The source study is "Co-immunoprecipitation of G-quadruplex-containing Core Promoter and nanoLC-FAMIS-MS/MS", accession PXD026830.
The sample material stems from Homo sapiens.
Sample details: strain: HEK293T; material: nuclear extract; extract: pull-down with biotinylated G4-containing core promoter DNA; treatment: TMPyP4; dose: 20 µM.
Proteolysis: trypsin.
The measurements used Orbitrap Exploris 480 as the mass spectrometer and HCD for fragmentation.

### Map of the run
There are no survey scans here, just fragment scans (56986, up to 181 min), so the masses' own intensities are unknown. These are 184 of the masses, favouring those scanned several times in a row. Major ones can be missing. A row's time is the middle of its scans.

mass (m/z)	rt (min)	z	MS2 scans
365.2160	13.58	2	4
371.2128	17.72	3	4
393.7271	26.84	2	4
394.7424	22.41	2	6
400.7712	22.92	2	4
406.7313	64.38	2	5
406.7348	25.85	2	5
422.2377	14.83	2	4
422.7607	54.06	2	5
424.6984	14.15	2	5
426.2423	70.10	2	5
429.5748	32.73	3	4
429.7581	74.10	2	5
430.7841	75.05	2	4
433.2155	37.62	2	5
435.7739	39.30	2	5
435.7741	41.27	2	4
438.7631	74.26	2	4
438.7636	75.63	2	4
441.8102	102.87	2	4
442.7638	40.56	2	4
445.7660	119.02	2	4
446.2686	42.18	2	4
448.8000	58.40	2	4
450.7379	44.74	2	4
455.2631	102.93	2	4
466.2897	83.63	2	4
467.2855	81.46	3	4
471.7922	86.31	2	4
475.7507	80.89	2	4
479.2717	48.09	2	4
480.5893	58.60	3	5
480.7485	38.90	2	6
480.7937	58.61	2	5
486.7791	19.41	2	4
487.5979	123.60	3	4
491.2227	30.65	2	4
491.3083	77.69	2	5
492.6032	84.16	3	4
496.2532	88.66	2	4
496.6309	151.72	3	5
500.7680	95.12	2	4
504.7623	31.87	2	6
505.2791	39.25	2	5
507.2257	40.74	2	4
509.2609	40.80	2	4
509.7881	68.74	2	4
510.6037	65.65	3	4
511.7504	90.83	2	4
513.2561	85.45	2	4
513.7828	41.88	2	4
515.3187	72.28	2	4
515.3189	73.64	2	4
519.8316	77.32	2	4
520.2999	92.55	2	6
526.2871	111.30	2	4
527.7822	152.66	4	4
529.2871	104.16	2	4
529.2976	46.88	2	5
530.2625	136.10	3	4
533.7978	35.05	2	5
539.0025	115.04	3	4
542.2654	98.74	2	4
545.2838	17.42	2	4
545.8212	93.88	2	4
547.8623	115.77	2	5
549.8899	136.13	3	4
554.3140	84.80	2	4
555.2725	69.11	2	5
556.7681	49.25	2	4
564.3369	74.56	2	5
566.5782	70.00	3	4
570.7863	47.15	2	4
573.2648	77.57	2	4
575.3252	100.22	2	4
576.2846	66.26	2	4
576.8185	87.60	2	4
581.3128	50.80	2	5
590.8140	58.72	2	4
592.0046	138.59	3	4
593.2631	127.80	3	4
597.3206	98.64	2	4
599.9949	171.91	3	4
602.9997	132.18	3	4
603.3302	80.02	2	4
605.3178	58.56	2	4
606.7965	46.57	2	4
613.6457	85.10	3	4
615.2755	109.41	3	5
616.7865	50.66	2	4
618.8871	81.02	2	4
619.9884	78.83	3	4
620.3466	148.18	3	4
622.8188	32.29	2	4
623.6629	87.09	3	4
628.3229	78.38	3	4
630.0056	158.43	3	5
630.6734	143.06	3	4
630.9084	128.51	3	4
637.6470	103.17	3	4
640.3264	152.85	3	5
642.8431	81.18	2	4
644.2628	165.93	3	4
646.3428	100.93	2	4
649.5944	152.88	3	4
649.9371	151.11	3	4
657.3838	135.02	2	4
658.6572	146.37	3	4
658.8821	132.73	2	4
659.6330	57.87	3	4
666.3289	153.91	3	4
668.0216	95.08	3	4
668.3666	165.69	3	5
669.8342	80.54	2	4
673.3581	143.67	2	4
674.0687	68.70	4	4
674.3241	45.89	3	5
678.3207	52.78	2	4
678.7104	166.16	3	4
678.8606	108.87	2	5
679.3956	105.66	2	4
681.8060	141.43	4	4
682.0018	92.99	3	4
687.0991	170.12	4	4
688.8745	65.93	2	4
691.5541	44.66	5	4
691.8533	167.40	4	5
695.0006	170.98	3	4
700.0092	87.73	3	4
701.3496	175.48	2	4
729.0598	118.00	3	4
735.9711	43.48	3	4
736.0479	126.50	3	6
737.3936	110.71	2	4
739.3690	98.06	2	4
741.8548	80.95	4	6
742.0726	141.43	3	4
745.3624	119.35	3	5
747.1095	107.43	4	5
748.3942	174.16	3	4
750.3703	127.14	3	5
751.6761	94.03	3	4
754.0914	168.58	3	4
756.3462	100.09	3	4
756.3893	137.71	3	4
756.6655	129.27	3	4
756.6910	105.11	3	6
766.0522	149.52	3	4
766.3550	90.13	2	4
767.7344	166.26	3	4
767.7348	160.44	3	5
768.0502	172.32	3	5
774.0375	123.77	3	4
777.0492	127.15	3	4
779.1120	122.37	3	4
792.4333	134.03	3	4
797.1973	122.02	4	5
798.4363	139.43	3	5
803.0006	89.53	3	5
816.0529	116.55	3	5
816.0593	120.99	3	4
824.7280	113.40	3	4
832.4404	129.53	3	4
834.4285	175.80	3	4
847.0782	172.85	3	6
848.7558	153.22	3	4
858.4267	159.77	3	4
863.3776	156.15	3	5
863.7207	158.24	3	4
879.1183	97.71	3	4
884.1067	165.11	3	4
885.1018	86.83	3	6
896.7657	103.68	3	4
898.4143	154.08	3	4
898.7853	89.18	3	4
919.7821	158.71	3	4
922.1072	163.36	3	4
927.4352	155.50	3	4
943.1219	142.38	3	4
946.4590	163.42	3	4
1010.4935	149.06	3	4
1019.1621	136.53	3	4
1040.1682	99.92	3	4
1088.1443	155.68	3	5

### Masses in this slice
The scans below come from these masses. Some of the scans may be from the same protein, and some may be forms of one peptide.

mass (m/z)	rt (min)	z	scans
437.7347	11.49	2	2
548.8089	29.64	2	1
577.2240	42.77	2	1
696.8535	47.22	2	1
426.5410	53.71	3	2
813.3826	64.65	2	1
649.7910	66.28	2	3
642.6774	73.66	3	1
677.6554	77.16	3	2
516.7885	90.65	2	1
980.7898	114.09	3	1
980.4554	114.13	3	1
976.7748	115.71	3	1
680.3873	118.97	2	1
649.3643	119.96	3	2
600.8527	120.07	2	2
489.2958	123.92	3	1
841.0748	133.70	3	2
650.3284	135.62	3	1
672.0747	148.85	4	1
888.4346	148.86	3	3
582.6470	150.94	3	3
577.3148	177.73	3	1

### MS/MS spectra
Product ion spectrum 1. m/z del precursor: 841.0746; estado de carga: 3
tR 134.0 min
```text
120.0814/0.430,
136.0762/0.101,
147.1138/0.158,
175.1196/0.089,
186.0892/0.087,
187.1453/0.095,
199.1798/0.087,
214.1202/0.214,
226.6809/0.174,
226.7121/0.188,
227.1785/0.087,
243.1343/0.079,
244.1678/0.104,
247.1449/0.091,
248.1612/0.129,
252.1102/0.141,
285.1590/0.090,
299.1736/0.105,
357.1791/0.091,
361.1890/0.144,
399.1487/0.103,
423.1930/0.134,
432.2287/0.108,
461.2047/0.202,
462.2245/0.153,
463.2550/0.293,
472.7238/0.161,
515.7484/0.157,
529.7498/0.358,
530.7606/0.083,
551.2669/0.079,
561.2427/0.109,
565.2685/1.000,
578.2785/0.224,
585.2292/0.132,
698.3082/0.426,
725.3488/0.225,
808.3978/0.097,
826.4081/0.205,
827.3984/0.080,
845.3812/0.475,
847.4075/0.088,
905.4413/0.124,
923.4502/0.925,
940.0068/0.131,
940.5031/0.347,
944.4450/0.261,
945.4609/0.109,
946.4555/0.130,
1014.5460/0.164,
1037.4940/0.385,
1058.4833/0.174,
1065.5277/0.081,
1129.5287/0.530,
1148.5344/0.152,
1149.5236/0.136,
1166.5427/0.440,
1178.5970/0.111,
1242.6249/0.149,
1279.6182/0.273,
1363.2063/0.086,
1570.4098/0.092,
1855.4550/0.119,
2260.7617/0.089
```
Putative peptide: NHM[Oxidation]WIFVNALIENPTFDSQTK
Chance of being right: 99%
What each peak is:
Imm-F: 120.0814
y(1): 147.1138
int. NA: 186.0892
int. LI-CO: 199.1798
int. VN: 214.1202
int. LI: 227.1785
int. IE: 243.1343
int. FV: 247.1449
y(2): 248.1612
b(2): 252.1102
int. VNA: 285.1590
int. NAL: 299.1736
int. IEN: 357.1791
int. FVN: 361.1890
b(3): 399.1487
b(6)²⁺: 423.1930
int. FVNA: 432.2287
int. PTFD: 461.2047
y(8)²⁺: 462.2245
y(4): 463.2550
b(7)²⁺: 472.7238
b(8)²⁺: 529.7498
y(5)-NH3: 561.2427
b(9)²⁺: 565.2685
y(5): 578.2785
b(4): 585.2292
b(5): 698.3082
y(6): 725.3488
y(7)-H2O: 808.3978
y(7): 826.4081
b(6): 845.3812
y(8)-H2O: 905.4413
y(8): 923.4502
b(7): 944.4450
y(9): 1037.4940
b(8): 1058.4833
b(9)-CH4SO: 1065.5277
b(9): 1129.5287
y(10)-H2O: 1148.5344
y(10)-NH3: 1149.5236
y(10): 1166.5427
b(10): 1242.6249
y(11): 1279.6182

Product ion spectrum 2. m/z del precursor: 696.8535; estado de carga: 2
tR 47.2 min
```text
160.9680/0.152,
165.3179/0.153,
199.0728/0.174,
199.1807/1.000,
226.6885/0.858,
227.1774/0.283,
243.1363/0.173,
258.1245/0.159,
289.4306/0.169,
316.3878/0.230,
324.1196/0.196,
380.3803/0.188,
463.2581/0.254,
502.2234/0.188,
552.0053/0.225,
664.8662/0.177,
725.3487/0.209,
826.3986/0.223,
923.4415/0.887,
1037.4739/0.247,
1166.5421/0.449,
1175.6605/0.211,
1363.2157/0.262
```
Compared with scan 1, this peptide measures about 1128.51 Da lighter. Recurring here: scan 1's y(4), y(6), y(7), y(8), y(9) and y(10).
Putative peptide: LIENPTFDSQTK
Chance of being right: 99%
What each peak is:
a(2): 199.1807
b(2): 227.1774
int. IE: 243.1363
y(4): 463.2581
y(6): 725.3487
y(7): 826.3986
y(8): 923.4415
y(9): 1037.4739
y(10): 1166.5421

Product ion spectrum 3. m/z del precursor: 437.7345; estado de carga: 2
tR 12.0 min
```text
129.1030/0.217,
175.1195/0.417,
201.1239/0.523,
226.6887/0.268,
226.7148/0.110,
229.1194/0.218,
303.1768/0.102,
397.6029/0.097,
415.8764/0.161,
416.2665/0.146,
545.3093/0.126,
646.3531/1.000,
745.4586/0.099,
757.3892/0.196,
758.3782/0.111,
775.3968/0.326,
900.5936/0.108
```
Putative peptide: VETEIQR
Chance of being right: 99%
What each peak is:
y(1): 175.1195
a(2): 201.1239
b(2): 229.1194
y(2): 303.1768
y(3): 416.2665
y(4): 545.3093
y(5): 646.3531
y(6)-H2O: 757.3892
y(6)-NH3: 758.3782
y(6): 775.3968

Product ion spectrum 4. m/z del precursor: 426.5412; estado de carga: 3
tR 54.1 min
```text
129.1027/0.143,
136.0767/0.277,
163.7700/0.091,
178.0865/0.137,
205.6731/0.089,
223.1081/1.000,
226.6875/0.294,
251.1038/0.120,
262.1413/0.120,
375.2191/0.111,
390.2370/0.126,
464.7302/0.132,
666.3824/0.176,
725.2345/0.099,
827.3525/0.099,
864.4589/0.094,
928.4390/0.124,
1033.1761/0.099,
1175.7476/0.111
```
Putative peptide: SYVDM[Oxidation]YLKDK
Chance of being right: 99%
What each peak is:
y(1)-H2O: 129.1027
Imm-Y: 136.0767
a(2): 223.1081
b(2): 251.1038
y(2): 262.1413
y(3): 390.2370
y(7)²⁺: 464.7302
y(5): 666.3824
y(7): 928.4390

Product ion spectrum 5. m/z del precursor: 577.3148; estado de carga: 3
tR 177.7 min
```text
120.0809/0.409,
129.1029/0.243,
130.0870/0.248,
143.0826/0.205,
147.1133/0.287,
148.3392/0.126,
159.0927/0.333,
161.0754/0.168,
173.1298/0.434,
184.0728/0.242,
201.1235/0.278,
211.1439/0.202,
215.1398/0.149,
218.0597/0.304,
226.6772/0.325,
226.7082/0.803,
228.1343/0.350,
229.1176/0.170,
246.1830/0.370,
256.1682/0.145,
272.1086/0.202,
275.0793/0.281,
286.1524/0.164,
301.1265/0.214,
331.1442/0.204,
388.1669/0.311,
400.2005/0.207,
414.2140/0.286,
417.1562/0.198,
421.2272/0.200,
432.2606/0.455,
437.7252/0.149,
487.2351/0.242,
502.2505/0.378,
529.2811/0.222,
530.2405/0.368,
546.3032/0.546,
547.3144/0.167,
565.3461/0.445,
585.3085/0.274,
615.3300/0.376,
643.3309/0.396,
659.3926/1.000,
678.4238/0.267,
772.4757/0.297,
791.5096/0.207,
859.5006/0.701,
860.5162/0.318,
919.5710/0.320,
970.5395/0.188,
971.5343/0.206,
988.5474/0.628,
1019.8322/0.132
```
Putative peptide: AAIGC[Carbamidomethyl]GIVESILNWVK
Chance of being right: 99%
What each peak is:
y(1)-H2O: 129.1029
y(1)-NH3: 130.0870
b(2): 143.0826
y(1): 147.1133
Imm-W: 159.0927
int. SI-CO: 173.1298
int. SI: 201.1235
int. GC[Carbamidomethyl]: 218.0597
int. LN: 228.1343
int. VE: 229.1176
y(2): 246.1830
b(3): 256.1682
int. IGC[Carbamidomethyl]: 331.1442
int. IGC[Carbamidomethyl]G: 388.1669
int. NWV: 400.2005
int. LNW: 414.2140
y(3): 432.2606
y(4)-NH3: 529.2811
b(6): 530.2405
y(4): 546.3032
a(7): 615.3300
b(7): 643.3309
y(5): 659.3926
y(6): 772.4757
y(7): 859.5006
y(8)-H2O: 970.5395
y(8)-NH3: 971.5343
y(8): 988.5474

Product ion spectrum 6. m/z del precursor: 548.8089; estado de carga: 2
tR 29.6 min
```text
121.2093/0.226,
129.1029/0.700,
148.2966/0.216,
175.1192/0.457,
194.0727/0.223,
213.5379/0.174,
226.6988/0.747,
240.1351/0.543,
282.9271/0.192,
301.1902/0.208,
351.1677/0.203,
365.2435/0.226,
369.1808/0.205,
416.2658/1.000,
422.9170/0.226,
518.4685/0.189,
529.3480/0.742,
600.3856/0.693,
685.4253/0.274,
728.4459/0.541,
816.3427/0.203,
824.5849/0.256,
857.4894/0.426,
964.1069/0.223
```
Putative peptide: [Gln->pyro-Glu]-QKEQAIGAIR
Chance of being right: 99%
What each peak is:
y(1): 175.1192
b(2): 240.1351
b(3)-H2O: 351.1677
b(3): 369.1808
y(4): 416.2658
y(5): 529.3480
y(6): 600.3856
y(7): 728.4459
y(8): 857.4894

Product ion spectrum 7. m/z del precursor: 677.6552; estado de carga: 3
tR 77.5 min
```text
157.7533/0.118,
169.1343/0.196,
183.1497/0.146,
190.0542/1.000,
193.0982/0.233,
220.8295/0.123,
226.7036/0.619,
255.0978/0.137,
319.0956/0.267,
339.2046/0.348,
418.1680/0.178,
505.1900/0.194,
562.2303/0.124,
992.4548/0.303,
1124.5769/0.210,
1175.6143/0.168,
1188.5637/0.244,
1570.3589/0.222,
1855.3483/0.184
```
Putative peptide: [Acetyl]-M[Oxidation]EVSPLQPVNENM[Oxidation]QVNK
Chance of being right: 90%
What each peak is:
b(1): 190.0542
b(2)-CH4SO: 255.0978
b(2): 319.0956
int. PLQ: 339.2046
b(3): 418.1680
b(4): 505.1900
y(8): 992.4548
y(10)-CH4SO: 1124.5769
y(10): 1188.5637

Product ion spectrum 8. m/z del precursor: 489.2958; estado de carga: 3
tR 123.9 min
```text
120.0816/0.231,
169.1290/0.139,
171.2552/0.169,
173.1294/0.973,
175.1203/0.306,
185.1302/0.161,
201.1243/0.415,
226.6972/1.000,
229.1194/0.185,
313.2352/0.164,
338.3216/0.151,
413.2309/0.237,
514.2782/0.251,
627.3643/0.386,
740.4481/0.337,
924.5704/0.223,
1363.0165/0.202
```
Putative peptide: TVEVLALILTHTR
Chance of being right: 99%
What each peak is:
a(2): 173.1294
y(1): 175.1203
int. LA: 185.1302
b(2): 201.1243
int. VE: 229.1194
y(3): 413.2309
y(4): 514.2782
y(5): 627.3643
y(6): 740.4481
y(8): 924.5704

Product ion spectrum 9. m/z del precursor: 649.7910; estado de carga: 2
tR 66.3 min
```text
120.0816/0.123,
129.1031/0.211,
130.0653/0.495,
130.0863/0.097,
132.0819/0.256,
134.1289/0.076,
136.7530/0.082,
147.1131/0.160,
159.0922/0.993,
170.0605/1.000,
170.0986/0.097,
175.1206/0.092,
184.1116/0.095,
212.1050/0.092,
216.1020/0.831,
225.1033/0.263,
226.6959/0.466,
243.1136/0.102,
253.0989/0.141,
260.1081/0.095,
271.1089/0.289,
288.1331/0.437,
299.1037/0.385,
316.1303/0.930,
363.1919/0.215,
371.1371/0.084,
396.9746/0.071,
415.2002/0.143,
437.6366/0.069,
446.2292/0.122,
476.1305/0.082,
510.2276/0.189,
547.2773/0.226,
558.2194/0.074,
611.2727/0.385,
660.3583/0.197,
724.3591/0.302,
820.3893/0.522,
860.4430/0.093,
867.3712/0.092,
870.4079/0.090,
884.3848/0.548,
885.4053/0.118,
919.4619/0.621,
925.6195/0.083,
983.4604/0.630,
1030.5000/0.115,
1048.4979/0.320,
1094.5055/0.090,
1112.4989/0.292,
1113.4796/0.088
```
Putative peptide: WEVC[Carbamidomethyl]LTM[Oxidation]SEK
Chance of being right: 99%
What each peak is:
y(1)-H2O: 129.1031
y(1)-NH3: 130.0863
y(1): 147.1131
Imm-W: 159.0922
int. VC[Carbamidomethyl]: 260.1081
a(2): 288.1331
b(2): 316.1303
y(3): 363.1919
b(3): 415.2002
y(4)-CH4SO: 446.2292
y(4): 510.2276
y(5)-CH4SO: 547.2773
y(5): 611.2727
y(6)-CH4SO: 660.3583
y(6): 724.3591
y(7)-CH4SO: 820.3893
y(7)-NH3: 867.3712
y(7): 884.3848
y(8)-CH4SO: 919.4619
y(8): 983.4604
y(9)-CH4SO: 1048.4979
y(9)-H2O: 1094.5055
y(9): 1112.4989

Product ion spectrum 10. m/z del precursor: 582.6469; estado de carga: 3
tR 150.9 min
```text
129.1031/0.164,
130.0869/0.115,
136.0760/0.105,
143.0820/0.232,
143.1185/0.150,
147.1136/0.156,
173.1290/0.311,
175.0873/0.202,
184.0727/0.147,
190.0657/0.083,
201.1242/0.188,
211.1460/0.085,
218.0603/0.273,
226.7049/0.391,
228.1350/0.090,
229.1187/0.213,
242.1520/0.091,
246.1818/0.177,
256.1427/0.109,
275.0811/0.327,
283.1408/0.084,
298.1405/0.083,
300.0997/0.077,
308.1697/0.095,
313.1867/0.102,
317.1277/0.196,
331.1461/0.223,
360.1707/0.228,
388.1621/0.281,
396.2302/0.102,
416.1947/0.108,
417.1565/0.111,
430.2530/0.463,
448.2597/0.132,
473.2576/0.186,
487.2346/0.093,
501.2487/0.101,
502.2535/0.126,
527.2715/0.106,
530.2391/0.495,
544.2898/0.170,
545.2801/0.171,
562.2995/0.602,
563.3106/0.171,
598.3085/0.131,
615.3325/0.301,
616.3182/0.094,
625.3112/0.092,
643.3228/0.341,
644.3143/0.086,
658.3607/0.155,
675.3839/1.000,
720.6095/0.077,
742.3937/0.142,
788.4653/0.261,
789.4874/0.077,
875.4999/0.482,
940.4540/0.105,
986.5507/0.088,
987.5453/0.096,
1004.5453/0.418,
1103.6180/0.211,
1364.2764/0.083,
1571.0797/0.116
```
Against scan 5, the neutral mass is about 16.00 Da heavier. Shared peaks include scan 5's b(2), b(6), b(7), y(1) and y(2). Shifted by that mass: scan 5's y(3) to 448.2597, y(4) to 562.2995, y(5) to 675.3839, y(6) to 788.4653, y(7) to 875.4999.
Putative peptide: AAIGC[Carbamidomethyl]GIVESILNW[Oxidation]VK
Chance of being right: 90%
What each peak is:
y(1)-H2O: 129.1031
y(1)-NH3: 130.0869
b(2): 143.0820
y(1): 147.1136
int. SI-CO: 173.1290
int. GC[Carbamidomethyl]-CO: 190.0657
int. SI: 201.1242
int. GC[Carbamidomethyl]: 218.0603
int. LN: 228.1350
int. VE: 229.1187
int. AIG: 242.1520
y(2): 246.1818
int. GC[Carbamidomethyl]G: 275.0811
b(4): 313.1867
int. NW[Oxidation]: 317.1277
int. IGC[Carbamidomethyl]: 331.1461
int. NW[Oxidation]V: 416.1947
y(3): 448.2597
b(6): 530.2391
y(4)-H2O: 544.2898
y(4)-NH3: 545.2801
y(4): 562.2995
a(7): 615.3325
b(7)-H2O: 625.3112
b(7): 643.3228
y(5)-NH3: 658.3607
y(5): 675.3839
b(8): 742.3937
y(6): 788.4653
y(7): 875.4999
b(10)-H2O: 940.4540
y(8): 1004.5453
y(9): 1103.6180

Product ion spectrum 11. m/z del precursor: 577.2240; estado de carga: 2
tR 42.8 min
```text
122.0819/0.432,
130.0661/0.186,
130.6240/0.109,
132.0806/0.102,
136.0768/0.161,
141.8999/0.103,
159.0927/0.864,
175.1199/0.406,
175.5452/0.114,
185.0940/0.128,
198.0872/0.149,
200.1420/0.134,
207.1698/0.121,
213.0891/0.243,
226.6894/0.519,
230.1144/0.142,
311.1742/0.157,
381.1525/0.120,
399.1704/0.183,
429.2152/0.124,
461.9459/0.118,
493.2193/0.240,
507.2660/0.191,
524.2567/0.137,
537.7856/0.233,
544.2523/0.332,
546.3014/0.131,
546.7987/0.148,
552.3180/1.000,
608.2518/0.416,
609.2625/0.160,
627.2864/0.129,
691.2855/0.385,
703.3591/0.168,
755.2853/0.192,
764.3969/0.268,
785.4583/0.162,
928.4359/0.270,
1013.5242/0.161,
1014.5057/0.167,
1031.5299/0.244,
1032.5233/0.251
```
Putative peptide: [Gln->pyro-Glu]-QTWM[Oxidation]DNM[Oxidation]GR
Chance of being right: 99%
What each peak is:
Imm-W: 159.0927
y(1): 175.1199
a(2): 185.0940
b(2): 213.0891
b(3)-H2O: 381.1525
b(3): 399.1704
y(4): 493.2193
y(5)-CH4SO: 544.2523
y(5): 608.2518
y(6)-CH4SO: 691.2855
y(6): 755.2853

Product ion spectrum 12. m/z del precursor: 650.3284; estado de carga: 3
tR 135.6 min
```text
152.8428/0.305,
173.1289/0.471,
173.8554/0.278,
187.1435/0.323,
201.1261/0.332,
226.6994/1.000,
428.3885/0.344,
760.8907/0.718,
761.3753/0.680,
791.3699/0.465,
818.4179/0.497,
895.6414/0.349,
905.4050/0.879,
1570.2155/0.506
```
Putative peptide: VTIDPENNLISIWNNGK with a sodium ion in place of a proton (+21.982 Da) (unlocalised)
Chance of being right: 40%
Not ruled out: anything else 60%
What each peak is:
a(2): 173.1289
b(2): 201.1261
y(13)²⁺: 760.8907
b(7): 791.3699
y(7): 818.4179
b(8): 905.4050

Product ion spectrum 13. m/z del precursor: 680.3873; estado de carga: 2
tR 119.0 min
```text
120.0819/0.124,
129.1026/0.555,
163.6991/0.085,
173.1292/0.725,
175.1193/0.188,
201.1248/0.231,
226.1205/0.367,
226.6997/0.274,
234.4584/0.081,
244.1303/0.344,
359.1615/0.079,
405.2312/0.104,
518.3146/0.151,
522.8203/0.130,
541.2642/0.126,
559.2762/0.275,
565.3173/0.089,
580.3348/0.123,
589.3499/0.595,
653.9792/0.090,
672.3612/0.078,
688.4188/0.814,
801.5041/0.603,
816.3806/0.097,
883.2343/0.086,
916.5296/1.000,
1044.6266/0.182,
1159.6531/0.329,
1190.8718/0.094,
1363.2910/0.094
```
Putative peptide: SLDKDIVALMVR
Chance of being right: 99%
What each peak is:
a(2): 173.1292
y(1): 175.1193
b(2): 201.1248
int. DK: 244.1303
y(3): 405.2312
y(4): 518.3146
y(9)²⁺: 522.8203
b(5)-H2O: 541.2642
b(5): 559.2762
y(10)²⁺: 580.3348
y(5): 589.3499
b(6): 672.3612
y(6): 688.4188
y(7): 801.5041
y(8): 916.5296
y(9): 1044.6266
y(10): 1159.6531

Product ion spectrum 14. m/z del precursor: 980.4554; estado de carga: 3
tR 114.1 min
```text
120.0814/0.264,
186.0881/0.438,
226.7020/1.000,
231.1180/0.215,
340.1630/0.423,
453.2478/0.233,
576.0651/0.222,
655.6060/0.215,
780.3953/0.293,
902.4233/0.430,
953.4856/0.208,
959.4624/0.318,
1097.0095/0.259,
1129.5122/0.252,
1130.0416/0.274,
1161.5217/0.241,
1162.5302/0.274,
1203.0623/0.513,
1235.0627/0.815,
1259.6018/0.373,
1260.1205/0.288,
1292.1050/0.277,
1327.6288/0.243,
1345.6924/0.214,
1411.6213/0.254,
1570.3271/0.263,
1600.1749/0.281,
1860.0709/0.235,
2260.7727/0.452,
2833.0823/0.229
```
Putative peptide: GQTAIFEEM[Oxidation]IEDEEGLVDDRAPTTTR
Chance of being right: 60%
Not ruled out: anything else 40%
What each peak is:
Imm-F: 120.0814
b(2): 186.0881
y(4)-NH3²⁺: 231.1180
b(4)-H2O: 340.1630
b(5)-H2O: 453.2478
y(14)²⁺: 780.3953
y(16)²⁺: 902.4233
y(19)²⁺: 1097.0095
y(20)²⁺: 1161.5217
y(21)-CH4SO²⁺: 1203.0623
y(21)²⁺: 1235.0627

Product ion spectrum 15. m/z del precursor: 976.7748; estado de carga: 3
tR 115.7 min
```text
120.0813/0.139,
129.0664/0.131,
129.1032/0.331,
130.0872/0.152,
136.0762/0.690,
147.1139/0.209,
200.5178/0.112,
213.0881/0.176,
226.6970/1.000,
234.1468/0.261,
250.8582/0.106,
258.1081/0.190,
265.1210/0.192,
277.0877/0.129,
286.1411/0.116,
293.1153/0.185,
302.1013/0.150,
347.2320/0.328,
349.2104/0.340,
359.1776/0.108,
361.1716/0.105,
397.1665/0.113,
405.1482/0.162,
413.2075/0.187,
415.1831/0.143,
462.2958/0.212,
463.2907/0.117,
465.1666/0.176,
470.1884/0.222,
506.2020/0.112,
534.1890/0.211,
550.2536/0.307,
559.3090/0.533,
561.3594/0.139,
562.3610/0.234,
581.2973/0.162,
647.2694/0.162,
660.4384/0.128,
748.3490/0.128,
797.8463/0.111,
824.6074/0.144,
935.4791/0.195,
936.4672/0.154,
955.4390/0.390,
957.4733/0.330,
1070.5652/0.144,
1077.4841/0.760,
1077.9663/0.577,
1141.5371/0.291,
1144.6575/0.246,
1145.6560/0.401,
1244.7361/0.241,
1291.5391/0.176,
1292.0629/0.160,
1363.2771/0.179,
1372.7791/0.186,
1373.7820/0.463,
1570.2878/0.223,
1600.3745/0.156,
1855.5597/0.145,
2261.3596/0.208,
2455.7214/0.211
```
Putative peptide: AGEM[Oxidation]ELKPFNGEDYTC[Carbamidomethyl]ITFQPDLSK with a sodium ion in place of a proton (+21.982 Da) (unlocalised)
Chance of being right: 90%
What each peak is:
Imm-F: 120.0813
b(2): 129.0664
y(1)-H2O: 129.1032
y(1)-NH3: 130.0872
Imm-Y: 136.0762
y(1): 147.1139
y(2): 234.1468
b(3): 258.1081
int. GED: 302.1013
y(3): 347.2320
b(4): 405.1482
int. GEDY: 465.1666
b(5)-CH4SO: 470.1884
b(5): 534.1890
y(5): 581.2973
b(6): 647.2694
y(16)²⁺: 955.4390
y(8): 957.4733
y(9): 1070.5652
y(18)²⁺: 1077.4841
y(19)²⁺: 1141.5371
b(22)²⁺: 1291.5391

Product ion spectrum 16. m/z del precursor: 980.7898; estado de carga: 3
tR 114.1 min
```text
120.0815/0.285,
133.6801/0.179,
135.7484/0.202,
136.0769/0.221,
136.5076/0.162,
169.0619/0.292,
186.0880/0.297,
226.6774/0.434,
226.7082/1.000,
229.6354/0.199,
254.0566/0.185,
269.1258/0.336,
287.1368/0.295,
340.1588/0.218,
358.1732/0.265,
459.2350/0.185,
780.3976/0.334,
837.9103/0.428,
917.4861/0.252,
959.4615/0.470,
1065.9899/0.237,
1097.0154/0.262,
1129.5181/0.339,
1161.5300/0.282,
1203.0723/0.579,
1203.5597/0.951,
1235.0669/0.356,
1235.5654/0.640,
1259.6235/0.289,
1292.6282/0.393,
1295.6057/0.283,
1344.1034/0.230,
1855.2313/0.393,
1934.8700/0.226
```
Putative peptide: GQTAIFEEM[Oxidation]IEDEEGLVDDRAPTTTR at M+1
Chance of being right: 90%
What each peak is:
Imm-F: 120.0815
b(2)-NH3: 169.0619
b(2): 186.0880
b(3)-H2O: 269.1258
b(3): 287.1368
b(4)-H2O: 340.1588
b(4): 358.1732
y(14)²⁺: 780.3976
y(15)²⁺: 837.9103
y(8): 917.4861
y(19)²⁺: 1097.0154
y(20)²⁺: 1161.5300
y(21)-CH4SO²⁺: 1203.0723
y(21)²⁺: 1235.0669
y(21)²⁺ iso1: 1235.5654

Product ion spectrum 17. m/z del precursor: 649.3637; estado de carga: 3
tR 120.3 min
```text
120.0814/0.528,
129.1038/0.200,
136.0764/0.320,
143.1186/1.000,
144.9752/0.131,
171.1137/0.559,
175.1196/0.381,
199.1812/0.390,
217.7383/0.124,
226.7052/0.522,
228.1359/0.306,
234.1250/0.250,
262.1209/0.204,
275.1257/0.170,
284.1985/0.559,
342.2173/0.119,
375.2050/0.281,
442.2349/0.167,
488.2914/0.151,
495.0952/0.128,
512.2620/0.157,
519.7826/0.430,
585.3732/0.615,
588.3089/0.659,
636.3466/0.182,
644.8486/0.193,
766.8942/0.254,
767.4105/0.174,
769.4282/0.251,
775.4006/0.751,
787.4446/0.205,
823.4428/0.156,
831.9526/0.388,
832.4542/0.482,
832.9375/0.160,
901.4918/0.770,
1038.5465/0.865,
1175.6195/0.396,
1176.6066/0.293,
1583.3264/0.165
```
Putative peptide: GLLINFIHHNW[Oxidation]PSLLR
Chance of being right: 75%
Not ruled out: anything else 25%
What each peak is:
Imm-F: 120.0814
a(2): 143.1186
b(2): 171.1137
y(1): 175.1196
int. IN: 228.1359
int. NF-CO: 234.1250
int. NF: 262.1209
int. HH: 275.1257
b(3): 284.1985
int. INF: 375.2050
y(7)-H2O²⁺: 442.2349
int. LINF: 488.2914
int. NFIH: 512.2620
y(8)²⁺: 519.7826
y(5): 585.3732
y(9)²⁺: 588.3089
y(10)-NH3²⁺: 636.3466
y(10)²⁺: 644.8486
y(12)-NH3²⁺: 766.8942
y(6)-H2O: 769.4282
y(12)²⁺: 775.4006
y(6): 787.4446
y(13)-NH3²⁺: 823.4428
y(13)²⁺: 831.9526
y(13)²⁺ iso1: 832.4542
y(7): 901.4918
y(8): 1038.5465
y(9): 1175.6195

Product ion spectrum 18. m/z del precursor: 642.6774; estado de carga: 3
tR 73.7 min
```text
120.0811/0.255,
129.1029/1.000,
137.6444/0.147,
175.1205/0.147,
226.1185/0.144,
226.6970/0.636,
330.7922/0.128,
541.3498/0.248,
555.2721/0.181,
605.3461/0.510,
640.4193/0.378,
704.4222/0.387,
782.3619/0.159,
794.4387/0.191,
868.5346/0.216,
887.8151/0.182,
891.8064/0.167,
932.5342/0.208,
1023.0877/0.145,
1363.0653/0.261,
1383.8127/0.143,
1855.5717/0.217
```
Putative peptide: FKM[Oxidation]QSLDKDIVALM[Oxidation]VR
Chance of being right: 90%
What each peak is:
Imm-F: 120.0811
y(1): 175.1205
y(5)-CH4SO: 541.3498
b(9)²⁺: 555.2721
y(5): 605.3461
y(6)-CH4SO: 640.4193
y(6): 704.4222
y(8)-CH4SO: 868.5346
y(8): 932.5342

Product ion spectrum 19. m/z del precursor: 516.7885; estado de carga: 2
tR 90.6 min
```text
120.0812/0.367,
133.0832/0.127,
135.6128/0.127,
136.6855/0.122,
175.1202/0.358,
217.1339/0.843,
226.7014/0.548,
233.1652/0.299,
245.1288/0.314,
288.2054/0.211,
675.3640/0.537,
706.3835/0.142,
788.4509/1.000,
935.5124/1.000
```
Putative peptide: PFIC[Carbamidomethyl]NLLR
Chance of being right: 99%
What each peak is:
Imm-F: 120.0812
y(1): 175.1202
a(2): 217.1339
b(2): 245.1288
y(2): 288.2054
y(5): 675.3640
y(6): 788.4509
y(7): 935.5124

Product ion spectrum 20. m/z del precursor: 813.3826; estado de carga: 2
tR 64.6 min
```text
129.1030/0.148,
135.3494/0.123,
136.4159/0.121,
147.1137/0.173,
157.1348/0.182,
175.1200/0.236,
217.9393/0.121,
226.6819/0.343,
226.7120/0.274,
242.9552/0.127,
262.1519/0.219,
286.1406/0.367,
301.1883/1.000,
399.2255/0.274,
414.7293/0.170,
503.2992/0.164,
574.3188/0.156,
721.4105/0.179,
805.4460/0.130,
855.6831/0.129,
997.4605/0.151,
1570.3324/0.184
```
Putative peptide: ALTDNNM[Oxidation]EFAQISR
Chance of being right: 85%
Not ruled out: anything else 15%
What each peak is:
a(2): 157.1348
y(1): 175.1200
y(2): 262.1519
y(4): 503.2992
y(6): 721.4105
y(8): 997.4605

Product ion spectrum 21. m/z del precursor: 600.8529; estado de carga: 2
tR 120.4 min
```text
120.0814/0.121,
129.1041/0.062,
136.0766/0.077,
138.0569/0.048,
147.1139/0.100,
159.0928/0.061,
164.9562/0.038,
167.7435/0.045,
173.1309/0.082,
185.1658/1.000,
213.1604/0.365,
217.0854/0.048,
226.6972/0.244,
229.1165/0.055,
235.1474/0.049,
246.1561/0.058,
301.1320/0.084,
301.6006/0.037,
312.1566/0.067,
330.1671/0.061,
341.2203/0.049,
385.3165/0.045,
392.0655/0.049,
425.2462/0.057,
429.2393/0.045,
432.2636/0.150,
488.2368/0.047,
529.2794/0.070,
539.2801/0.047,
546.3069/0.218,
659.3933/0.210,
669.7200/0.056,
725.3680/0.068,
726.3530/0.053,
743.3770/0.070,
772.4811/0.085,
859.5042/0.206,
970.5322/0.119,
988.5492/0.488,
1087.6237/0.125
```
Relative to scan 5, this peptide measures about 529.23 Da lighter. The peaks in common include that scan's y(1), y(3), y(4), y(5), y(6), y(7) and y(8).
Putative peptide: IVESILNWVK
Chance of being right: 99%
What each peak is:
y(1)-H2O: 129.1041
y(1): 147.1139
Imm-W: 159.0928
a(2): 185.1658
b(2): 213.1604
int. ES: 217.0854
int. NW: 301.1320
int. ESI-H2O: 312.1566
int. ESI: 330.1671
int. ILN: 341.2203
b(4): 429.2393
y(3): 432.2636
y(4)-NH3: 529.2794
y(4): 546.3069
y(5): 659.3933
y(6): 772.4811
y(7): 859.5042
y(8)-H2O: 970.5322
y(8): 988.5492
y(9): 1087.6237

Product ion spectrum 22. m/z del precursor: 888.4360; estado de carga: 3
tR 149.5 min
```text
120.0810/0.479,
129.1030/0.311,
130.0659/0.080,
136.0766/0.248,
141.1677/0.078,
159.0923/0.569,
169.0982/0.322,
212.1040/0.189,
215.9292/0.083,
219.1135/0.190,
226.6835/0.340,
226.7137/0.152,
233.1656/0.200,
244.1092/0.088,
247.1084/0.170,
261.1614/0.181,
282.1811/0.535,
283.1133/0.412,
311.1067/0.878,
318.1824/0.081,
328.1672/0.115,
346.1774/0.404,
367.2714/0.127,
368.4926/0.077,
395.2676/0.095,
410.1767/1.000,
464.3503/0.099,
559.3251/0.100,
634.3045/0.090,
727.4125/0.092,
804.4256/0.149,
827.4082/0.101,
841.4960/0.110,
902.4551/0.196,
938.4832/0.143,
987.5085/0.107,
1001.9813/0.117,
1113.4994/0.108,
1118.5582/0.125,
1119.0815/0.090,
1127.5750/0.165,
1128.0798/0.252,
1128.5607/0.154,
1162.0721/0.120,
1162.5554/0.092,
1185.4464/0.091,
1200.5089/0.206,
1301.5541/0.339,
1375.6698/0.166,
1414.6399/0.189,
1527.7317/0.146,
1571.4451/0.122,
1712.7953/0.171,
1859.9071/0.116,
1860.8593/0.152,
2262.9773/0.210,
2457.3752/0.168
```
Putative peptide: M[Oxidation]YVPALIFGQLLTSSNYDDDEKK
Chance of being right: 90%
What each peak is:
Imm-F: 120.0810
y(1)-H2O: 129.1030
Imm-Y: 136.0766
b(2)-CH4SO: 247.1084
int. PAL: 282.1811
a(2): 283.1133
b(2): 311.1067
int. IFG: 318.1824
b(3)-CH4SO: 346.1774
int. PALI: 395.2676
b(3): 410.1767
y(5): 634.3045
b(7): 804.4256
b(10)-H2O: 1118.5582
y(20)²⁺: 1127.5750
y(20)²⁺ iso1: 1128.0798
y(10): 1200.5089
y(11): 1301.5541
y(12): 1414.6399
y(13): 1527.7317
y(15): 1712.7953

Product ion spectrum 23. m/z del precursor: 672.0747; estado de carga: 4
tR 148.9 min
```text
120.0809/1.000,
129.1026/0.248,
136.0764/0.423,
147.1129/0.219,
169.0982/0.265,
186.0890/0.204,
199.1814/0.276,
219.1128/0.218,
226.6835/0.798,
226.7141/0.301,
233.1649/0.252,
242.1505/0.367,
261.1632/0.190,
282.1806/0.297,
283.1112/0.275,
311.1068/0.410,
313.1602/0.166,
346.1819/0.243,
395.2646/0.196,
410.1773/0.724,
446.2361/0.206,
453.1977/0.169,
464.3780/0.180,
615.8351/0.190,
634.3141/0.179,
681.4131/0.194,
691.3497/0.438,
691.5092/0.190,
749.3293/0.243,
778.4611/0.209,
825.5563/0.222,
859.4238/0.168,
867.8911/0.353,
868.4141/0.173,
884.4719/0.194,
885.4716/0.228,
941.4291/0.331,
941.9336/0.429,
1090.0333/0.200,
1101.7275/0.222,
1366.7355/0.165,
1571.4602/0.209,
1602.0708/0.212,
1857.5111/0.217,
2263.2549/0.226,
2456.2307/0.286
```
Putative peptide: M[Oxidation]YVPALIFGQLLTSSNYDDDEKK and a sodium ion in place of a proton (+21.982 Da), position not fixed by the fragments
Chance of being right: 40%
Not ruled out: anything else 60%
What each peak is:
Imm-F: 120.0809
y(1)-H2O: 129.1026
Imm-Y: 136.0764
y(1): 147.1129
int. PAL: 282.1806
a(2): 283.1112
b(2): 311.1068
int. PALI: 395.2646
b(3): 410.1773
b(6): 691.3497
y(15)²⁺: 867.8911
y(16)²⁺: 941.4291
y(16)²⁺ iso1: 941.9336
y(19)²⁺: 1090.0333

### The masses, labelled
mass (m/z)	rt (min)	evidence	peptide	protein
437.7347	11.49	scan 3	VETEIQR	AMOT (or a close relative)
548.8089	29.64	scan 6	[Gln->pyro-Glu]-QKEQAIGAIR	C8orf33
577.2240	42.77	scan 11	[Gln->pyro-Glu]-QTWM[Oxidation]DNM[Oxidation]GR	TOP2A
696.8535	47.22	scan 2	LIENPTFDSQTK	TOP2A (or a close relative)
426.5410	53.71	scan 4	SYVDM[Oxidation]YLKDK	TOP2A
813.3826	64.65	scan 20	ALTDNNM[Oxidation]EFAQISR	SHPRH
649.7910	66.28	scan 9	WEVC[Carbamidomethyl]LTM[Oxidation]SEK	TOP2A
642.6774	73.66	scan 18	FKM[Oxidation]QSLDKDIVALM[Oxidation]VR	TOP2A
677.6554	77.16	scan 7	[Acetyl]-M[Oxidation]EVSPLQPVNENM[Oxidation]QVNK	TOP2A
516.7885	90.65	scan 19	PFIC[Carbamidomethyl]NLLR	NOC4L
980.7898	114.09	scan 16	GQTAIFEEM[Oxidation]IEDEEGLVDDRAPTTTR at M+1	SHPRH
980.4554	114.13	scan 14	GQTAIFEEM[Oxidation]IEDEEGLVDDRAPTTTR (uncertain)	SHPRH, if the peptide is right
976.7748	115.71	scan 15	AGEM[Oxidation]ELKPFNGEDYTC[Carbamidomethyl]ITFQPDLSK and a sodium ion in place of a proton (+21.982 Da), position not fixed by the fragments	TOP2A
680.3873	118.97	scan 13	SLDKDIVALMVR	TOP2A
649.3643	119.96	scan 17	GLLINFIHHNW[Oxidation]PSLLR (uncertain)	TOP2A, if the peptide is right
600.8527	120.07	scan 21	IVESILNWVK	TOP2A (or a close relative)
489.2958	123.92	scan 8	TVEVLALILTHTR	SHPRH
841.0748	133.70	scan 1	NHM[Oxidation]WIFVNALIENPTFDSQTK	TOP2A
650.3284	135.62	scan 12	VTIDPENNLISIWNNGK with a sodium ion in place of a proton (+21.982 Da); the site is not settled (only a guess)	TOP2A, if the peptide is right
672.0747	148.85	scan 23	M[Oxidation]YVPALIFGQLLTSSNYDDDEKK and a sodium ion in place of a proton (+21.982 Da), position not fixed by the fragments (only a guess)	TOP2A, if the peptide is right
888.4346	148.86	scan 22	M[Oxidation]YVPALIFGQLLTSSNYDDDEKK	TOP2A
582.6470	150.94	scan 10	AAIGC[Carbamidomethyl]GIVESILNW[Oxidation]VK	TOP2A
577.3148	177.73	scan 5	AAIGC[Carbamidomethyl]GIVESILNWVK	TOP2A

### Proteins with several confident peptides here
- Scans 1, 2, 4, 5, 7, 9, 10, 11, 13, 15, 18, 21 and 22: 12 peptides of DNA topoisomerase 2-alpha (TOP2A, P11388). These scans cover residues 1-17, 135-157, 192-241, 269-278, 297-306, 358-378 and 401-416 of its 1531 residues. 2 of the peptides could also come from a close relative. Scans 12, 17 and 23 may belong here too.
- Scans 8, 16 and 20: 3 peptides of E3 ubiquitin-protein ligase SHPRH (SHPRH, Q149N8). These scans cover residues 380-392, 1264-1289 and 1547-1560 of its 1683 residues. Scan 14 may belong here too.